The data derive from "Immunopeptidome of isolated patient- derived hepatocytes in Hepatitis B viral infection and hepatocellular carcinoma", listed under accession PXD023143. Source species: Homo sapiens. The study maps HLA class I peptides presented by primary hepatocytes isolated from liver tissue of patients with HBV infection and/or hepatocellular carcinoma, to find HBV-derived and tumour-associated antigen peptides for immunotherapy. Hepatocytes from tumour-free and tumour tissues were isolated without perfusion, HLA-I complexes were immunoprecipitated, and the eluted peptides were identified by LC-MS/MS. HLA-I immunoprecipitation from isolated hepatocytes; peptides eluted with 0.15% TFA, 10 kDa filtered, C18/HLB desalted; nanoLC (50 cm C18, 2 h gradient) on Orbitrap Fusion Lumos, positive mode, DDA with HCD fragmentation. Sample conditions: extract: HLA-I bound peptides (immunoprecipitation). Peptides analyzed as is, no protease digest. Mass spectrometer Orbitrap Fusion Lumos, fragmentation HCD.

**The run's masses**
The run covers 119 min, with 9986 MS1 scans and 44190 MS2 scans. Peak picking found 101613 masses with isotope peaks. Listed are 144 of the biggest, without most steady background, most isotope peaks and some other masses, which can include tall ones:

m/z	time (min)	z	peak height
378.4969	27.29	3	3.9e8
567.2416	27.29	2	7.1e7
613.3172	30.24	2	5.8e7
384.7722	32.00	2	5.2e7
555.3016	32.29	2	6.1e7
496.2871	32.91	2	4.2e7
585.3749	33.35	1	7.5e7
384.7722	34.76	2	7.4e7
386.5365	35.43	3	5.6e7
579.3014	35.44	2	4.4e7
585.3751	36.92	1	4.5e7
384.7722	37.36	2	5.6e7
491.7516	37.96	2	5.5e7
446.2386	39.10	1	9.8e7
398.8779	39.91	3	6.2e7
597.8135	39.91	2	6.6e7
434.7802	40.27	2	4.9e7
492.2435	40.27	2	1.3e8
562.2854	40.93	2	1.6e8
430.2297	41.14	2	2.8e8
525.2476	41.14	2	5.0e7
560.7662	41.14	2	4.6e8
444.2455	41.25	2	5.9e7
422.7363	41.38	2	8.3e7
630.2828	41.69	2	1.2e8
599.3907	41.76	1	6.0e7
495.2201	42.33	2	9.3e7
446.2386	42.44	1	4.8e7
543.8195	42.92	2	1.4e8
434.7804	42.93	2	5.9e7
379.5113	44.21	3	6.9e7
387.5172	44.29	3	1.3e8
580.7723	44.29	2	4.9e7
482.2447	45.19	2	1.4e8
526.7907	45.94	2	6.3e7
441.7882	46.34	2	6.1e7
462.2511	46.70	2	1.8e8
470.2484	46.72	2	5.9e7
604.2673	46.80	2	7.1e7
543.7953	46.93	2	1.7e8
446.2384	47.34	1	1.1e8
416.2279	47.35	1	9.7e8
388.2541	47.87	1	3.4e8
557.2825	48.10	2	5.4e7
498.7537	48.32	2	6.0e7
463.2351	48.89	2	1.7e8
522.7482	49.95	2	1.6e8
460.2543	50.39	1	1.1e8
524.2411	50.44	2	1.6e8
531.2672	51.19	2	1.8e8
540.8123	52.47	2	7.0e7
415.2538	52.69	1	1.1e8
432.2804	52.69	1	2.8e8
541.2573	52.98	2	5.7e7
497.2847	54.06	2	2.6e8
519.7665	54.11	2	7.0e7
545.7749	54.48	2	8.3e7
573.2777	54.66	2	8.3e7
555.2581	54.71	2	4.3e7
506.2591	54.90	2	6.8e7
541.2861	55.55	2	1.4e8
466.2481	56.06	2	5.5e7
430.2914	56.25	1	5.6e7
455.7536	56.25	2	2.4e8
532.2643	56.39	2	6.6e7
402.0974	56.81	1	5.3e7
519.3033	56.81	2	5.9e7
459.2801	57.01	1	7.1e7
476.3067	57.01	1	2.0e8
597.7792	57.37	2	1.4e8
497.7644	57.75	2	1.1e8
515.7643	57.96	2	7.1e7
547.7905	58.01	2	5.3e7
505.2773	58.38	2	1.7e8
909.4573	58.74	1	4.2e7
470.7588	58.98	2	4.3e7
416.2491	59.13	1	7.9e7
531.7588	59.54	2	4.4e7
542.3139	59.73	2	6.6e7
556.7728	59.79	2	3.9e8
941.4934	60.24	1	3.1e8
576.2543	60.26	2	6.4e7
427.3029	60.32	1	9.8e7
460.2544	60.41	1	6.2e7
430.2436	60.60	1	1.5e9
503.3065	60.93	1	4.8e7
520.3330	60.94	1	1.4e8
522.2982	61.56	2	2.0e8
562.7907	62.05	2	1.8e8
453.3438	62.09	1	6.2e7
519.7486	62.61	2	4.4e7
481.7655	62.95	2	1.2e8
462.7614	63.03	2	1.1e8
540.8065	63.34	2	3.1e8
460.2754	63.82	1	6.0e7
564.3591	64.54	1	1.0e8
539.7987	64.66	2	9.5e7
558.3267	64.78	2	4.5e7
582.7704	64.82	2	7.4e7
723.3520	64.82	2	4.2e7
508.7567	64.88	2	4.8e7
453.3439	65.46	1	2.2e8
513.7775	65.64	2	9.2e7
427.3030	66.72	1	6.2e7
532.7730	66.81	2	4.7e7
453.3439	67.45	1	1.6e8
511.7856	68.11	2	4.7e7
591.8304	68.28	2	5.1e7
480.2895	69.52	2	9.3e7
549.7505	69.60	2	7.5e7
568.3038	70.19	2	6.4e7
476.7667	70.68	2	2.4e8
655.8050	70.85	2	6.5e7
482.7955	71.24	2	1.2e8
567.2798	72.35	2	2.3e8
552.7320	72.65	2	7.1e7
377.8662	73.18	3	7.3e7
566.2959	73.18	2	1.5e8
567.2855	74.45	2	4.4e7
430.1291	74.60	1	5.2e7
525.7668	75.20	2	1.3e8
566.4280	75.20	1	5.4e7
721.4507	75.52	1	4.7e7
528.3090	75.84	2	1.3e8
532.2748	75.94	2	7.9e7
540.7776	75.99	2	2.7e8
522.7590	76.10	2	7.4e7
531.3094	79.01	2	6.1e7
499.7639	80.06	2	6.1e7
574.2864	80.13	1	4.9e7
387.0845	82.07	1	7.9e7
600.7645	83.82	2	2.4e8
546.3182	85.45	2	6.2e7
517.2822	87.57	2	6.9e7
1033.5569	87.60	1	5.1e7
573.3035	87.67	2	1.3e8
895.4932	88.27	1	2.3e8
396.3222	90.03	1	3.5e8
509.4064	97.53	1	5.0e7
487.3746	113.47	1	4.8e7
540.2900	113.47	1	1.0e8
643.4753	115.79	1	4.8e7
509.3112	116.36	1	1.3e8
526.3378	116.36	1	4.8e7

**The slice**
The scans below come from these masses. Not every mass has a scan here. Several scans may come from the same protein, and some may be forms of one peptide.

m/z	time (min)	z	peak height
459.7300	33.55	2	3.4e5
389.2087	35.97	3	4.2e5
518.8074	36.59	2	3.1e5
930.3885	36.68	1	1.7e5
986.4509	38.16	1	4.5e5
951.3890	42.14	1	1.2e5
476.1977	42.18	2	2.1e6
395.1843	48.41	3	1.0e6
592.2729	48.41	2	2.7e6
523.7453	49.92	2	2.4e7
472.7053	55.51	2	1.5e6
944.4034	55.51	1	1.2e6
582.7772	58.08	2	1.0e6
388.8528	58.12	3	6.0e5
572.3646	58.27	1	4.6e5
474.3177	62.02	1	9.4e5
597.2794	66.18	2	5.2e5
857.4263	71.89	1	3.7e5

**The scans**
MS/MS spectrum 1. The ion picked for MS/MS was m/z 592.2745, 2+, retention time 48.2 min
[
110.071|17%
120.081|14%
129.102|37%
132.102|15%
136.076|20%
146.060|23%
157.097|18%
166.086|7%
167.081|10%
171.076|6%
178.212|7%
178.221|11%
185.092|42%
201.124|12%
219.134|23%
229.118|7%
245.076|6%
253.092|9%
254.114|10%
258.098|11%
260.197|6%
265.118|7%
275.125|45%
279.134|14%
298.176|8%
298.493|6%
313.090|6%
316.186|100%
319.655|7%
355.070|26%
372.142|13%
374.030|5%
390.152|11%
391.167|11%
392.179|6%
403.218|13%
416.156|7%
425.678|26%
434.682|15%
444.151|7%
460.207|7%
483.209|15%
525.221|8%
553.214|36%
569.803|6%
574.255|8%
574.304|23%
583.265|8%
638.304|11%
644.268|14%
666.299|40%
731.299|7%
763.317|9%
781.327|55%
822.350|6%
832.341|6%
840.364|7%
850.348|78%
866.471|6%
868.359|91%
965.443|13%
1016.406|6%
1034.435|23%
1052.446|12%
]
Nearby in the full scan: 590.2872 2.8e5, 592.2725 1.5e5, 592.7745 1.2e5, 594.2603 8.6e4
Annotation: 132.102 (y1), 219.134 (y2), 316.186 (y3), 403.218 (y4), 275.125 (b2), 390.152 (b3), 553.214 (b4), 666.299 (b5), 781.327 (b6), 391.167 (b6^2), 868.359 (b7), 434.682 (b7^2), 483.209 (b8^2), 1052.446 (b9), 201.124 (y2-H2O), 298.176 (y3-H2O), 372.142 (b3-H2O), 763.317 (b6-H2O), 850.348 (b7-H2O), 425.678 (b7-H2O^2), 1034.435 (b9-H2O), 525.221 (a4), 638.304 (a5), 840.364 (a7), 583.265 (precursor-H2O^2), 157.097 (int SP-CO), 167.081 (int SP-H2O), 185.092 (int SP), 229.118 (int ID), 253.092 (int HD), 392.179 (int DYI), 416.156 (int HDY), 110.071 (imm H), 136.076 (imm Y)
Ranked matches: {"HHDYIDSPSL": "very strong, 99%"}
Source protein: Interferon-induced protein 44 (IFI44, Q8TCB0)

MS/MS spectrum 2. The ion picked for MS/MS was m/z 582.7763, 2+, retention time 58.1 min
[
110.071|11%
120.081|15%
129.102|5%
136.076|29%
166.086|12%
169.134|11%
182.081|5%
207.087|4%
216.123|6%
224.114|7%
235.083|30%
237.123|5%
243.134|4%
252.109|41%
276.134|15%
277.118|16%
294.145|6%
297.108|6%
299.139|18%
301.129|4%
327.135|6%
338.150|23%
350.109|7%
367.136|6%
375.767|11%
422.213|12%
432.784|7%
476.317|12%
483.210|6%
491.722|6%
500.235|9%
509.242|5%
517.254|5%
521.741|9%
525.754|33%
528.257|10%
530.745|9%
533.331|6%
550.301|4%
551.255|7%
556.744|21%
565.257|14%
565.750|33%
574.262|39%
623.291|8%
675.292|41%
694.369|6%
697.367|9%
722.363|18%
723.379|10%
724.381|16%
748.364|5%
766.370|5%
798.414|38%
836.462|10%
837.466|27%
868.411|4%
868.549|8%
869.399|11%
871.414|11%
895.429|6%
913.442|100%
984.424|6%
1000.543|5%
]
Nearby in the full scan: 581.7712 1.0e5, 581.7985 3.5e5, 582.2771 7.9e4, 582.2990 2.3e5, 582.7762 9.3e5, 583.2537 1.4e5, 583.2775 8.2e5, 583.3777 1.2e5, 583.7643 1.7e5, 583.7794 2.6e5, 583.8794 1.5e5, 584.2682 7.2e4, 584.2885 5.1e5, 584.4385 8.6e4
Annotation: 166.086 (y1), 550.301 (y4), 697.367 (y5), 798.414 (y6), 913.442 (y7), 525.754 (y8^2), 252.109 (b2), 367.136 (b3), 500.235 (b8^2), 277.118 (y2-H2O), 895.429 (y7-H2O), 235.083 (b2-NH3), 350.109 (b3-NH3), 491.722 (b8-NH3^2), 224.114 (a2), 574.262 (precursor-NH3^2), 110.071 (imm H), 120.081 (imm F)
Ranked matches: {"NHDTFRVEF": "very strong, 99%"}
Source protein: ER lumen protein-retaining receptor 2 (KDELR2, P33947) (or a close relative)
Probably co-isolated: FRGDFVM[Oxidation]DY, charge 2, m/z 583.25; its peaks: 182.081 (y1), 297.108 (y2), 623.291 (b5), 722.363 (b6), 869.399 (b7), 984.424 (b8)

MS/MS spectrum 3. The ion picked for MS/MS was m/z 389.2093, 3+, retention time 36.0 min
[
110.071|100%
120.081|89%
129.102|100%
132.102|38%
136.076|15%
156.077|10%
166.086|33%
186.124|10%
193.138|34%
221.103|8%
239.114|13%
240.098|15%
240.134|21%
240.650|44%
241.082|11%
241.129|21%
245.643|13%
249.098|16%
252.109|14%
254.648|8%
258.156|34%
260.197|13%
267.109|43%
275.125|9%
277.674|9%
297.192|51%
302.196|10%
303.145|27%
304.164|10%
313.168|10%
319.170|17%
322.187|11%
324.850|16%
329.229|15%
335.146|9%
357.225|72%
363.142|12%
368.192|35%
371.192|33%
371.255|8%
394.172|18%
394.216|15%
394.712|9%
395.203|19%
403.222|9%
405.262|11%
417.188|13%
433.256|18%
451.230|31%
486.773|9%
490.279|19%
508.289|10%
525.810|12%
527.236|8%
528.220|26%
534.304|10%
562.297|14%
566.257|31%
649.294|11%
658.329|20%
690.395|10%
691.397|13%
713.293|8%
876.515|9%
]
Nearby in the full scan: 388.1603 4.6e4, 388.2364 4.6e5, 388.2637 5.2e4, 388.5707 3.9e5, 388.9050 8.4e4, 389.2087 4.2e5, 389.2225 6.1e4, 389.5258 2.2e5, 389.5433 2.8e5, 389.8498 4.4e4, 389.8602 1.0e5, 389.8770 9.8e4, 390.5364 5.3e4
Annotation: 166.086 (y1), 303.145 (y2), 417.188 (y3), 658.329 (y5), 267.109 (b2), 395.203 (b3), 508.289 (b4), 254.648 (b4^2), 527.236 (y4-H2O), 528.220 (y4-NH3), 249.098 (b2-H2O), 490.279 (b4-H2O), 245.643 (b4-H2O^2), 239.114 (a2), 110.071 (imm H), 120.081 (imm F)
Ranked matches: {"HEKILQNHF": "very strong, 99%"}
Source protein: Interferon-induced protein 44 (IFI44, Q8TCB0)
Probably co-isolated: TRVPM[Oxidation]DERF, charge 3, m/z 389.53; its peaks: 258.156 (b2), 322.187 (y2), 357.225 (b3), 451.230 (y3), 566.257 (y4), 713.293 (y5)

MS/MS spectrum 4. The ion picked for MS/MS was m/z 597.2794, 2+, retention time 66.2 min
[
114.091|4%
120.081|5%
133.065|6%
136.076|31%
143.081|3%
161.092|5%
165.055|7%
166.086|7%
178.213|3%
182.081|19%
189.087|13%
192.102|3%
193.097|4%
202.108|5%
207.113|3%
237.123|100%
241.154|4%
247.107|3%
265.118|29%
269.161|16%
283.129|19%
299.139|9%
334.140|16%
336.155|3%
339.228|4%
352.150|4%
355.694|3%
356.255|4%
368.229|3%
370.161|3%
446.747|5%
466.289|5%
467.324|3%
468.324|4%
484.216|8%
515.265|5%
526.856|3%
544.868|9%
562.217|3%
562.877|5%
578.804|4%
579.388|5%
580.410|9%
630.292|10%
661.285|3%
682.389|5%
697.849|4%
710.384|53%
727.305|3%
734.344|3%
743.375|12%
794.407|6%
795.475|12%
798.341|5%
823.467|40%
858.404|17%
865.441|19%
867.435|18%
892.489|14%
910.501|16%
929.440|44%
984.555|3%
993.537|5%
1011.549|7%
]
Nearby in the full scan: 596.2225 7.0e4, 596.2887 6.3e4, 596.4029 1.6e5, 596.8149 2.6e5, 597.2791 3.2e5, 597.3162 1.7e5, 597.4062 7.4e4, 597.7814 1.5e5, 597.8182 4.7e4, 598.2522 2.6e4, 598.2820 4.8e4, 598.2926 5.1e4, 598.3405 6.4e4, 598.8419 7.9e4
Annotation: 269.161 (y2), 368.229 (y3), 515.265 (y4), 630.292 (y5), 743.375 (y6), 858.404 (y7), 929.440 (y8), 265.118 (b2), 336.155 (b3), 114.091 (y1-H2O), 794.407 (y7-CH4SO), 865.441 (y8-CH4SO), 247.107 (b2-H2O), 661.285 (b6-H2O), 237.123 (a2), 136.076 (imm Y)
Ranked matches: {"TYADLDM[Oxidation]VHL": "very strong, 99%"}
Source protein: Tyrosine-protein phosphatase non-receptor type substrate 1 (SIRPA, P78324)

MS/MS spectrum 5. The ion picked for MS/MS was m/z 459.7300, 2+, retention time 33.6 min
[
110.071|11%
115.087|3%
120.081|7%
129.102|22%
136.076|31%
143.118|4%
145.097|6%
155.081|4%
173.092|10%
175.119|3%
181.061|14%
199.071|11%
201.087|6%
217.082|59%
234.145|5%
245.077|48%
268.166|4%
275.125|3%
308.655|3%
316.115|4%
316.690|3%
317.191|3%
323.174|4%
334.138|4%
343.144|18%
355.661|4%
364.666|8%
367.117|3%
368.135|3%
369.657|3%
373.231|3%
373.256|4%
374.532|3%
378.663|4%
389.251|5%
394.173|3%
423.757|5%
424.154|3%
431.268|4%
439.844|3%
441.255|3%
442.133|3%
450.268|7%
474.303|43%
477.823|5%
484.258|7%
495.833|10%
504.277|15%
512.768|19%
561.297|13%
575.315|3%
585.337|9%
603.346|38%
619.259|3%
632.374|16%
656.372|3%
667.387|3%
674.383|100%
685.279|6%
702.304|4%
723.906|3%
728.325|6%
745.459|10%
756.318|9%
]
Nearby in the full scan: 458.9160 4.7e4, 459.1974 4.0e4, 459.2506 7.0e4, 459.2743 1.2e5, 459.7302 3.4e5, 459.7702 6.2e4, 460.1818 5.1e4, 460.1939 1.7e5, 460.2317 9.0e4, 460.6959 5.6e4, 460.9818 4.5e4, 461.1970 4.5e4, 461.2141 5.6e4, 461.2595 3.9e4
Annotation: 373.256 (y3), 474.303 (y4), 603.346 (y5), 674.383 (y6), 245.077 (b2), 316.115 (b3), 702.304 (b6), 585.337 (y5-H2O), 656.372 (y6-H2O), 685.279 (b6-NH3), 343.144 (b6-NH3^2), 217.082 (a2), 173.092 (int EA-CO), 201.087 (int EA)
Ranked matches: {"DEAETRVV": "very strong, 99%"}
Source protein: Something about silencing protein 10 (UTP3, Q9NQZ2)

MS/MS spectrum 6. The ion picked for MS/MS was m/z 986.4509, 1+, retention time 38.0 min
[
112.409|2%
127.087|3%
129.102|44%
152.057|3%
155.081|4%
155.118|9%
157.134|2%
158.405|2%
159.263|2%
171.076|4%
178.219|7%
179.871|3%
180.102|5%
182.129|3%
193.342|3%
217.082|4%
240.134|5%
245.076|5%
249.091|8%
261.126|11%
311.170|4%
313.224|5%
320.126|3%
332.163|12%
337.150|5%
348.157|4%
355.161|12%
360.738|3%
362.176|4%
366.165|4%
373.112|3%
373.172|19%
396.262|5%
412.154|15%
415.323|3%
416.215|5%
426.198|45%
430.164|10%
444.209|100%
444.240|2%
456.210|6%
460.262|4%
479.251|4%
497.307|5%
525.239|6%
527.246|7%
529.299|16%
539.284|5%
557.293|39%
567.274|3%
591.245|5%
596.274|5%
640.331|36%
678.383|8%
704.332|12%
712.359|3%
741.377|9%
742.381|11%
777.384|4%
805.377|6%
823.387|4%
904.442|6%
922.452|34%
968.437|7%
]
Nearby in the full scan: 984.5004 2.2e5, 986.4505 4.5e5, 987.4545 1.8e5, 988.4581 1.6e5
Annotation: 430.164 (y3), 742.381 (y6), 245.076 (b2), 373.172 (b3), 444.209 (b4), 557.293 (b5), 704.332 (b6), 805.377 (b7), 366.165 (y3-CH4SO), 412.154 (y3-H2O), 479.251 (y4-CH4SO), 525.239 (y4-H2O), 596.274 (y5-H2O), 678.383 (y6-CH4SO), 426.198 (b4-H2O), 539.284 (b5-H2O), 640.331 (b6-CH4SO), 741.377 (b7-CH4SO), 217.082 (a2), 416.215 (a4), 529.299 (a5), 777.384 (a7), 922.452 (precursor-CH4SO), 968.437 (precursor-H2O), 249.091 (int M[Oxidation]T), 261.126 (int IM[Oxidation]), 313.224 (int KAI), 332.163 (int AIM[Oxidation]), 362.176 (int IM[Oxidation]T), 460.262 (int KAIM[Oxidation])
Ranked matches: {"DEKAIM[Oxidation]TY": "very strong, 99%"}
Source protein: Alpha-actinin-1 (ACTN1, P12814) (or a close relative)

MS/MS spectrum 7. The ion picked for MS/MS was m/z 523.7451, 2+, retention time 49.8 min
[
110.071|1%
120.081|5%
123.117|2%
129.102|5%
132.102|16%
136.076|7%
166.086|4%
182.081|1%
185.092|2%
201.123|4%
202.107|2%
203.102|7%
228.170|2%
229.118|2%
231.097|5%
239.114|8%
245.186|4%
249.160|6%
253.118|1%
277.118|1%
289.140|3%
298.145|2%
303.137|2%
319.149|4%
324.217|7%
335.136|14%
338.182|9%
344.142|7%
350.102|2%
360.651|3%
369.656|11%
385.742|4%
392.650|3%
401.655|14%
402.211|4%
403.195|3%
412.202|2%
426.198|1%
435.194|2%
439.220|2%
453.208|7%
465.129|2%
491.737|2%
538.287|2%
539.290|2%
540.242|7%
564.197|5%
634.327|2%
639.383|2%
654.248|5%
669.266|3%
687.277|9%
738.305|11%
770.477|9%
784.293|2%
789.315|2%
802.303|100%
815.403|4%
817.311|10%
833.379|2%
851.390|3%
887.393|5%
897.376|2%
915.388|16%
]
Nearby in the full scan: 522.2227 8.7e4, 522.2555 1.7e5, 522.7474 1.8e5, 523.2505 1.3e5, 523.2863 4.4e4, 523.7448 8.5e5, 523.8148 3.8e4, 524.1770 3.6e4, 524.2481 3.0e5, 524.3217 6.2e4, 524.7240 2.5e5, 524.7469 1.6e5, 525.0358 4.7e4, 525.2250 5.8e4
Annotation: 132.102 (y1), 245.186 (y2), 239.114 (b2), 338.182 (b3), 453.208 (b4), 540.242 (b5), 687.277 (b6), 344.142 (b6^2), 802.303 (b7), 401.655 (b7^2), 915.388 (b8), 435.194 (b4-H2O), 669.266 (b6-H2O), 335.136 (b6-H2O^2), 738.305 (b7-CH4SO), 784.293 (b7-H2O), 392.650 (b7-H2O^2), 851.390 (b8-CH4SO), 897.376 (b8-H2O), 887.393 (a8), 201.123 (int DL-CO), 229.118 (int DL), 350.102 (int DSM[Oxidation]), 465.129 (int DSM[Oxidation]D), 110.071 (imm H)
Ranked matches: {"THVDSM[Oxidation]DLI": "strong, 95%"}
Source protein: Interferon-induced protein 44 (IFI44, Q8TCB0)

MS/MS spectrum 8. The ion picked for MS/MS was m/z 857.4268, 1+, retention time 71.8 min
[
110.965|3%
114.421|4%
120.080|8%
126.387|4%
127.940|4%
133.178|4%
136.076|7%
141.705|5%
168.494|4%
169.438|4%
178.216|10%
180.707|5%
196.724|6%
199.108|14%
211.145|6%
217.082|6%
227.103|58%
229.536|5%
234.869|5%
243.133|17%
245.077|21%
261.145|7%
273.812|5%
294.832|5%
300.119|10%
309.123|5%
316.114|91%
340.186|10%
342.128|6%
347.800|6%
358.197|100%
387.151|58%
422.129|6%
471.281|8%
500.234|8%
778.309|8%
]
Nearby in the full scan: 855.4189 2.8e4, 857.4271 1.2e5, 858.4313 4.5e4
Annotation: 261.145 (y2), 358.197 (y3), 471.281 (y4), 245.077 (b2), 316.114 (b3), 387.151 (b4), 500.234 (b5), 243.133 (y2-H2O), 340.186 (y3-H2O), 217.082 (a2), 199.108 (int PE-CO), 211.145 (int LP), 227.103 (int PE)
Ranked matches: {"DEAALPEL": "very strong, 99%"}
Source protein: Reticulophagy regulator 3 (RETREG3, Q86VR2)

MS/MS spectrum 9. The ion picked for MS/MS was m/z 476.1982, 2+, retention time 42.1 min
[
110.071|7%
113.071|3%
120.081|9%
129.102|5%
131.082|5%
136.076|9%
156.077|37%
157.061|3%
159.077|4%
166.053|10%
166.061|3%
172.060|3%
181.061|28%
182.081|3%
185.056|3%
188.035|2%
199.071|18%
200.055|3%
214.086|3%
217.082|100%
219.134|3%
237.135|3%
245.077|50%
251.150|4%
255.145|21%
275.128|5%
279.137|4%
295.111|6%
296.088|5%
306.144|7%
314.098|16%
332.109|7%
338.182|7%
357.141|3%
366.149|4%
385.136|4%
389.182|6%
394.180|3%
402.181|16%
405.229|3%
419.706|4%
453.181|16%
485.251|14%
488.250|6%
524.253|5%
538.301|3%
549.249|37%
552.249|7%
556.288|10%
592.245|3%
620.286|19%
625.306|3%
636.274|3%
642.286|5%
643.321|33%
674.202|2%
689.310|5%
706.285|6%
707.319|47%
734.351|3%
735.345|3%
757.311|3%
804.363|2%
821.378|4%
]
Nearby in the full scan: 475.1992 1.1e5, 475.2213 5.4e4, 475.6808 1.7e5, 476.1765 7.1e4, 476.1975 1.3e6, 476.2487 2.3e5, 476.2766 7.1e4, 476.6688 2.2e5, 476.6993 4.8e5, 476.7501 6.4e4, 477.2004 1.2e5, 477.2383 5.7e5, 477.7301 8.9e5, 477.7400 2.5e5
Annotation: 156.077 (y1), 255.145 (y2), 402.181 (y3), 549.249 (y4), 275.128 (y4^2), 620.286 (y5), 707.319 (y6), 245.077 (b2), 332.109 (b3), 237.135 (y2-H2O), 338.182 (y3-CH4SO), 485.251 (y4-CH4SO), 556.288 (y5-CH4SO), 643.321 (y6-CH4SO), 689.310 (y6-H2O), 314.098 (b3-H2O), 385.136 (b4-H2O), 217.082 (a2), 131.082 (int SA-CO), 159.077 (int SA), 295.111 (int FM[Oxidation]), 306.144 (int SAF), 366.149 (int AFM[Oxidation]), 394.180 (int FM[Oxidation]V), 453.181 (int SAFM[Oxidation]), 110.071 (imm H), 120.081 (imm F)
Ranked matches: {"DESAFM[Oxidation]VH": "very strong, 99%"}
Source protein: Kynurenine formamidase (AFMID, Q63HM1)

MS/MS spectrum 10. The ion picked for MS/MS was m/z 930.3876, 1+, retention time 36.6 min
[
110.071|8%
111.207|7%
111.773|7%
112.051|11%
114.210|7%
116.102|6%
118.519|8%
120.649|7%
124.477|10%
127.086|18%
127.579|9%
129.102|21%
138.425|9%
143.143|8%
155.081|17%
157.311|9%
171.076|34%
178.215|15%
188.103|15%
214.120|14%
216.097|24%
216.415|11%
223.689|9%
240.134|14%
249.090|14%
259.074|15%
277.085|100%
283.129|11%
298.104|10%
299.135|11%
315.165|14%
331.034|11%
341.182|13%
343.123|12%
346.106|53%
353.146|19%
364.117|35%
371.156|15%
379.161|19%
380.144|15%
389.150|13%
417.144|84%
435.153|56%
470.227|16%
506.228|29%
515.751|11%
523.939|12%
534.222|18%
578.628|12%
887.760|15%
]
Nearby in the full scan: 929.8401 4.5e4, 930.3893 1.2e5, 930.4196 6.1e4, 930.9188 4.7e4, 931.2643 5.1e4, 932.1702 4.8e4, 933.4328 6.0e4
Annotation: 283.129 (y2), 277.085 (b2), 364.117 (b3), 435.153 (b4), 534.222 (b5), 379.161 (y3-H2O), 371.156 (b4-CH4SO), 417.144 (b4-H2O), 470.227 (b5-CH4SO), 249.090 (a2), 506.228 (a5), 315.165 (int VNT)
Ranked matches: {"M[Oxidation]ESAVNTY": "very strong, 99%"}
Source protein: Ankyrin repeat and BTB/POZ domain-containing protein 2 (ABTB2, Q8N961)

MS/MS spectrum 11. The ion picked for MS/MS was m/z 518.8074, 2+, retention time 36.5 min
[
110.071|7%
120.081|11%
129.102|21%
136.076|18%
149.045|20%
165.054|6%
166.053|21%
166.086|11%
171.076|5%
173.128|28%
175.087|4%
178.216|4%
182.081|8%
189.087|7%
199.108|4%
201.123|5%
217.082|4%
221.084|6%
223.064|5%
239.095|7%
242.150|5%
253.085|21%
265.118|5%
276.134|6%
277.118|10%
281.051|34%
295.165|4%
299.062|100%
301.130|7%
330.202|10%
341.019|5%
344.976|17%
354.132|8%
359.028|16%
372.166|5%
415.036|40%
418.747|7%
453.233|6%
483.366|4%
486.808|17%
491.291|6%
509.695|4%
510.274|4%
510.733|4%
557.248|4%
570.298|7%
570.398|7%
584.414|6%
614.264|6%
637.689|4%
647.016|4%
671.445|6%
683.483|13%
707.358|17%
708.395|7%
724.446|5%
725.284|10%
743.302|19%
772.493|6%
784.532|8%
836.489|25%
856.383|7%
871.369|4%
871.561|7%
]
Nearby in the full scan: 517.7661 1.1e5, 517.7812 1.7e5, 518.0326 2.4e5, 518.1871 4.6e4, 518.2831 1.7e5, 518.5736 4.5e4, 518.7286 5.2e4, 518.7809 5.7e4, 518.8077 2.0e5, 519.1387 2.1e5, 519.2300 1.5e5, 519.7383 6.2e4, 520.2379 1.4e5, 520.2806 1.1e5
Annotation: 166.053 (y1), 253.085 (y2), 354.132 (y3), 708.395 (y6), 836.489 (y7), 418.747 (y7^2), 201.123 (b2), 570.398 (b5), 683.483 (b6), 784.532 (b7), 871.561 (b8), 189.087 (y2-CH4SO), 772.493 (y7-CH4SO), 173.128 (a2), 486.808 (precursor-CH4SO^2), 483.366 (int IKKL)
Ranked matches: {"SIKKLITSM[Oxidation]": "very strong, 99%"}
Source protein: Talin-1 (TLN1, Q9Y490)
Probably co-isolated: YHAANGEQF, charge 2, m/z 518.73; its peaks: 166.086 (y1), 301.130 (b2), 372.166 (b3), 557.248 (b5), 614.264 (b6), 871.369 (b8)

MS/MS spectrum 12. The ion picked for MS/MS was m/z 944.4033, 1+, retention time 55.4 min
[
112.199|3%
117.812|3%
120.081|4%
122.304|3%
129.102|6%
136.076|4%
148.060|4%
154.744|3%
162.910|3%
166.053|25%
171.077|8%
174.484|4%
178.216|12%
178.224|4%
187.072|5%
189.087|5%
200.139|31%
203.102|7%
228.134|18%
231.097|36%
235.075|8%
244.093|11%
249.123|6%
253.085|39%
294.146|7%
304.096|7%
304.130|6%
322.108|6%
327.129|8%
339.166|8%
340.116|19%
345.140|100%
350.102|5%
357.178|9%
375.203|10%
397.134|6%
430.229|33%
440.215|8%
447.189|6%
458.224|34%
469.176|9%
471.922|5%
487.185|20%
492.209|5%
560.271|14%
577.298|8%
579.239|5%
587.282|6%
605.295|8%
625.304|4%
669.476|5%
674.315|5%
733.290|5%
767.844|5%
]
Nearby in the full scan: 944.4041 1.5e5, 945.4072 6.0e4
Annotation: 166.053 (y1), 253.085 (y2), 340.116 (y3), 487.185 (y4), 231.097 (b2), 345.140 (b3), 458.224 (b4), 605.295 (b5), 189.087 (y2-CH4SO), 235.075 (y2-H2O), 322.108 (y3-H2O), 469.176 (y4-H2O), 440.215 (b4-H2O), 587.282 (b5-H2O), 674.315 (b6-H2O), 203.102 (a2), 430.229 (a4), 577.298 (a5), 200.139 (int NI-CO), 228.134 (int NI), 244.093 (int EN), 339.166 (int ENI-H2O), 357.178 (int ENI), 375.203 (int NIF), 120.081 (imm F)
Ranked matches: {"TENIFSSM[Oxidation]": "very strong, 99%"}
Source protein: Talin-1 (TLN1, Q9Y490)

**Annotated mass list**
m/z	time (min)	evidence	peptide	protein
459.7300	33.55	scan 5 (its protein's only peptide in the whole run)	DEAETRVV	UTP3 (rests on one peptide)
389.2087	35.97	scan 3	HEKILQNHF	IFI44
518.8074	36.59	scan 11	SIKKLITSM[Oxidation]	TLN1
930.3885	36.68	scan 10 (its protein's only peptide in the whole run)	M[Oxidation]ESAVNTY	ABTB2 (rests on one peptide)
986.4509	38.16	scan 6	DEKAIM[Oxidation]TY	ACTN1 (or a close relative)
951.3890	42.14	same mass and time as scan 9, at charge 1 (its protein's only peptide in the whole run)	DESAFM[Oxidation]VH	AFMID (rests on one peptide)
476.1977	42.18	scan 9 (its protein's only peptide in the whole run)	DESAFM[Oxidation]VH	AFMID (rests on one peptide)
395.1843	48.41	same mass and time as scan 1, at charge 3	HHDYIDSPSL	IFI44
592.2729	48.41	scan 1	HHDYIDSPSL	IFI44
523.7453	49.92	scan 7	THVDSM[Oxidation]DLI	IFI44
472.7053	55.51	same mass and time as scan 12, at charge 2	TENIFSSM[Oxidation]	TLN1
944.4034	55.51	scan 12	TENIFSSM[Oxidation]	TLN1
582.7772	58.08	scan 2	NHDTFRVEF	KDELR2 (or a close relative)
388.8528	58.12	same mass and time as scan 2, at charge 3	NHDTFRVEF	KDELR2 (or a close relative)
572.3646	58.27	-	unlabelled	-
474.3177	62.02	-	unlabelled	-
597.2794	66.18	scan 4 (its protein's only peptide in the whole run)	TYADLDM[Oxidation]VHL	SIRPA (rests on one peptide)
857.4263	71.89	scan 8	DEAALPEL	RETREG3

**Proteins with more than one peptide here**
- Scans 1, 3 and 7: 3 peptides of Interferon-induced protein 44 (IFI44, Q8TCB0). These scans cover residues 11-19, 291-300 and 346-354 of its 444 residues.
- Scans 11 and 12: 2 peptides of Talin-1 (TLN1, Q9Y490). These scans cover residues 809-816 and 1643-1651 of its 2541 residues.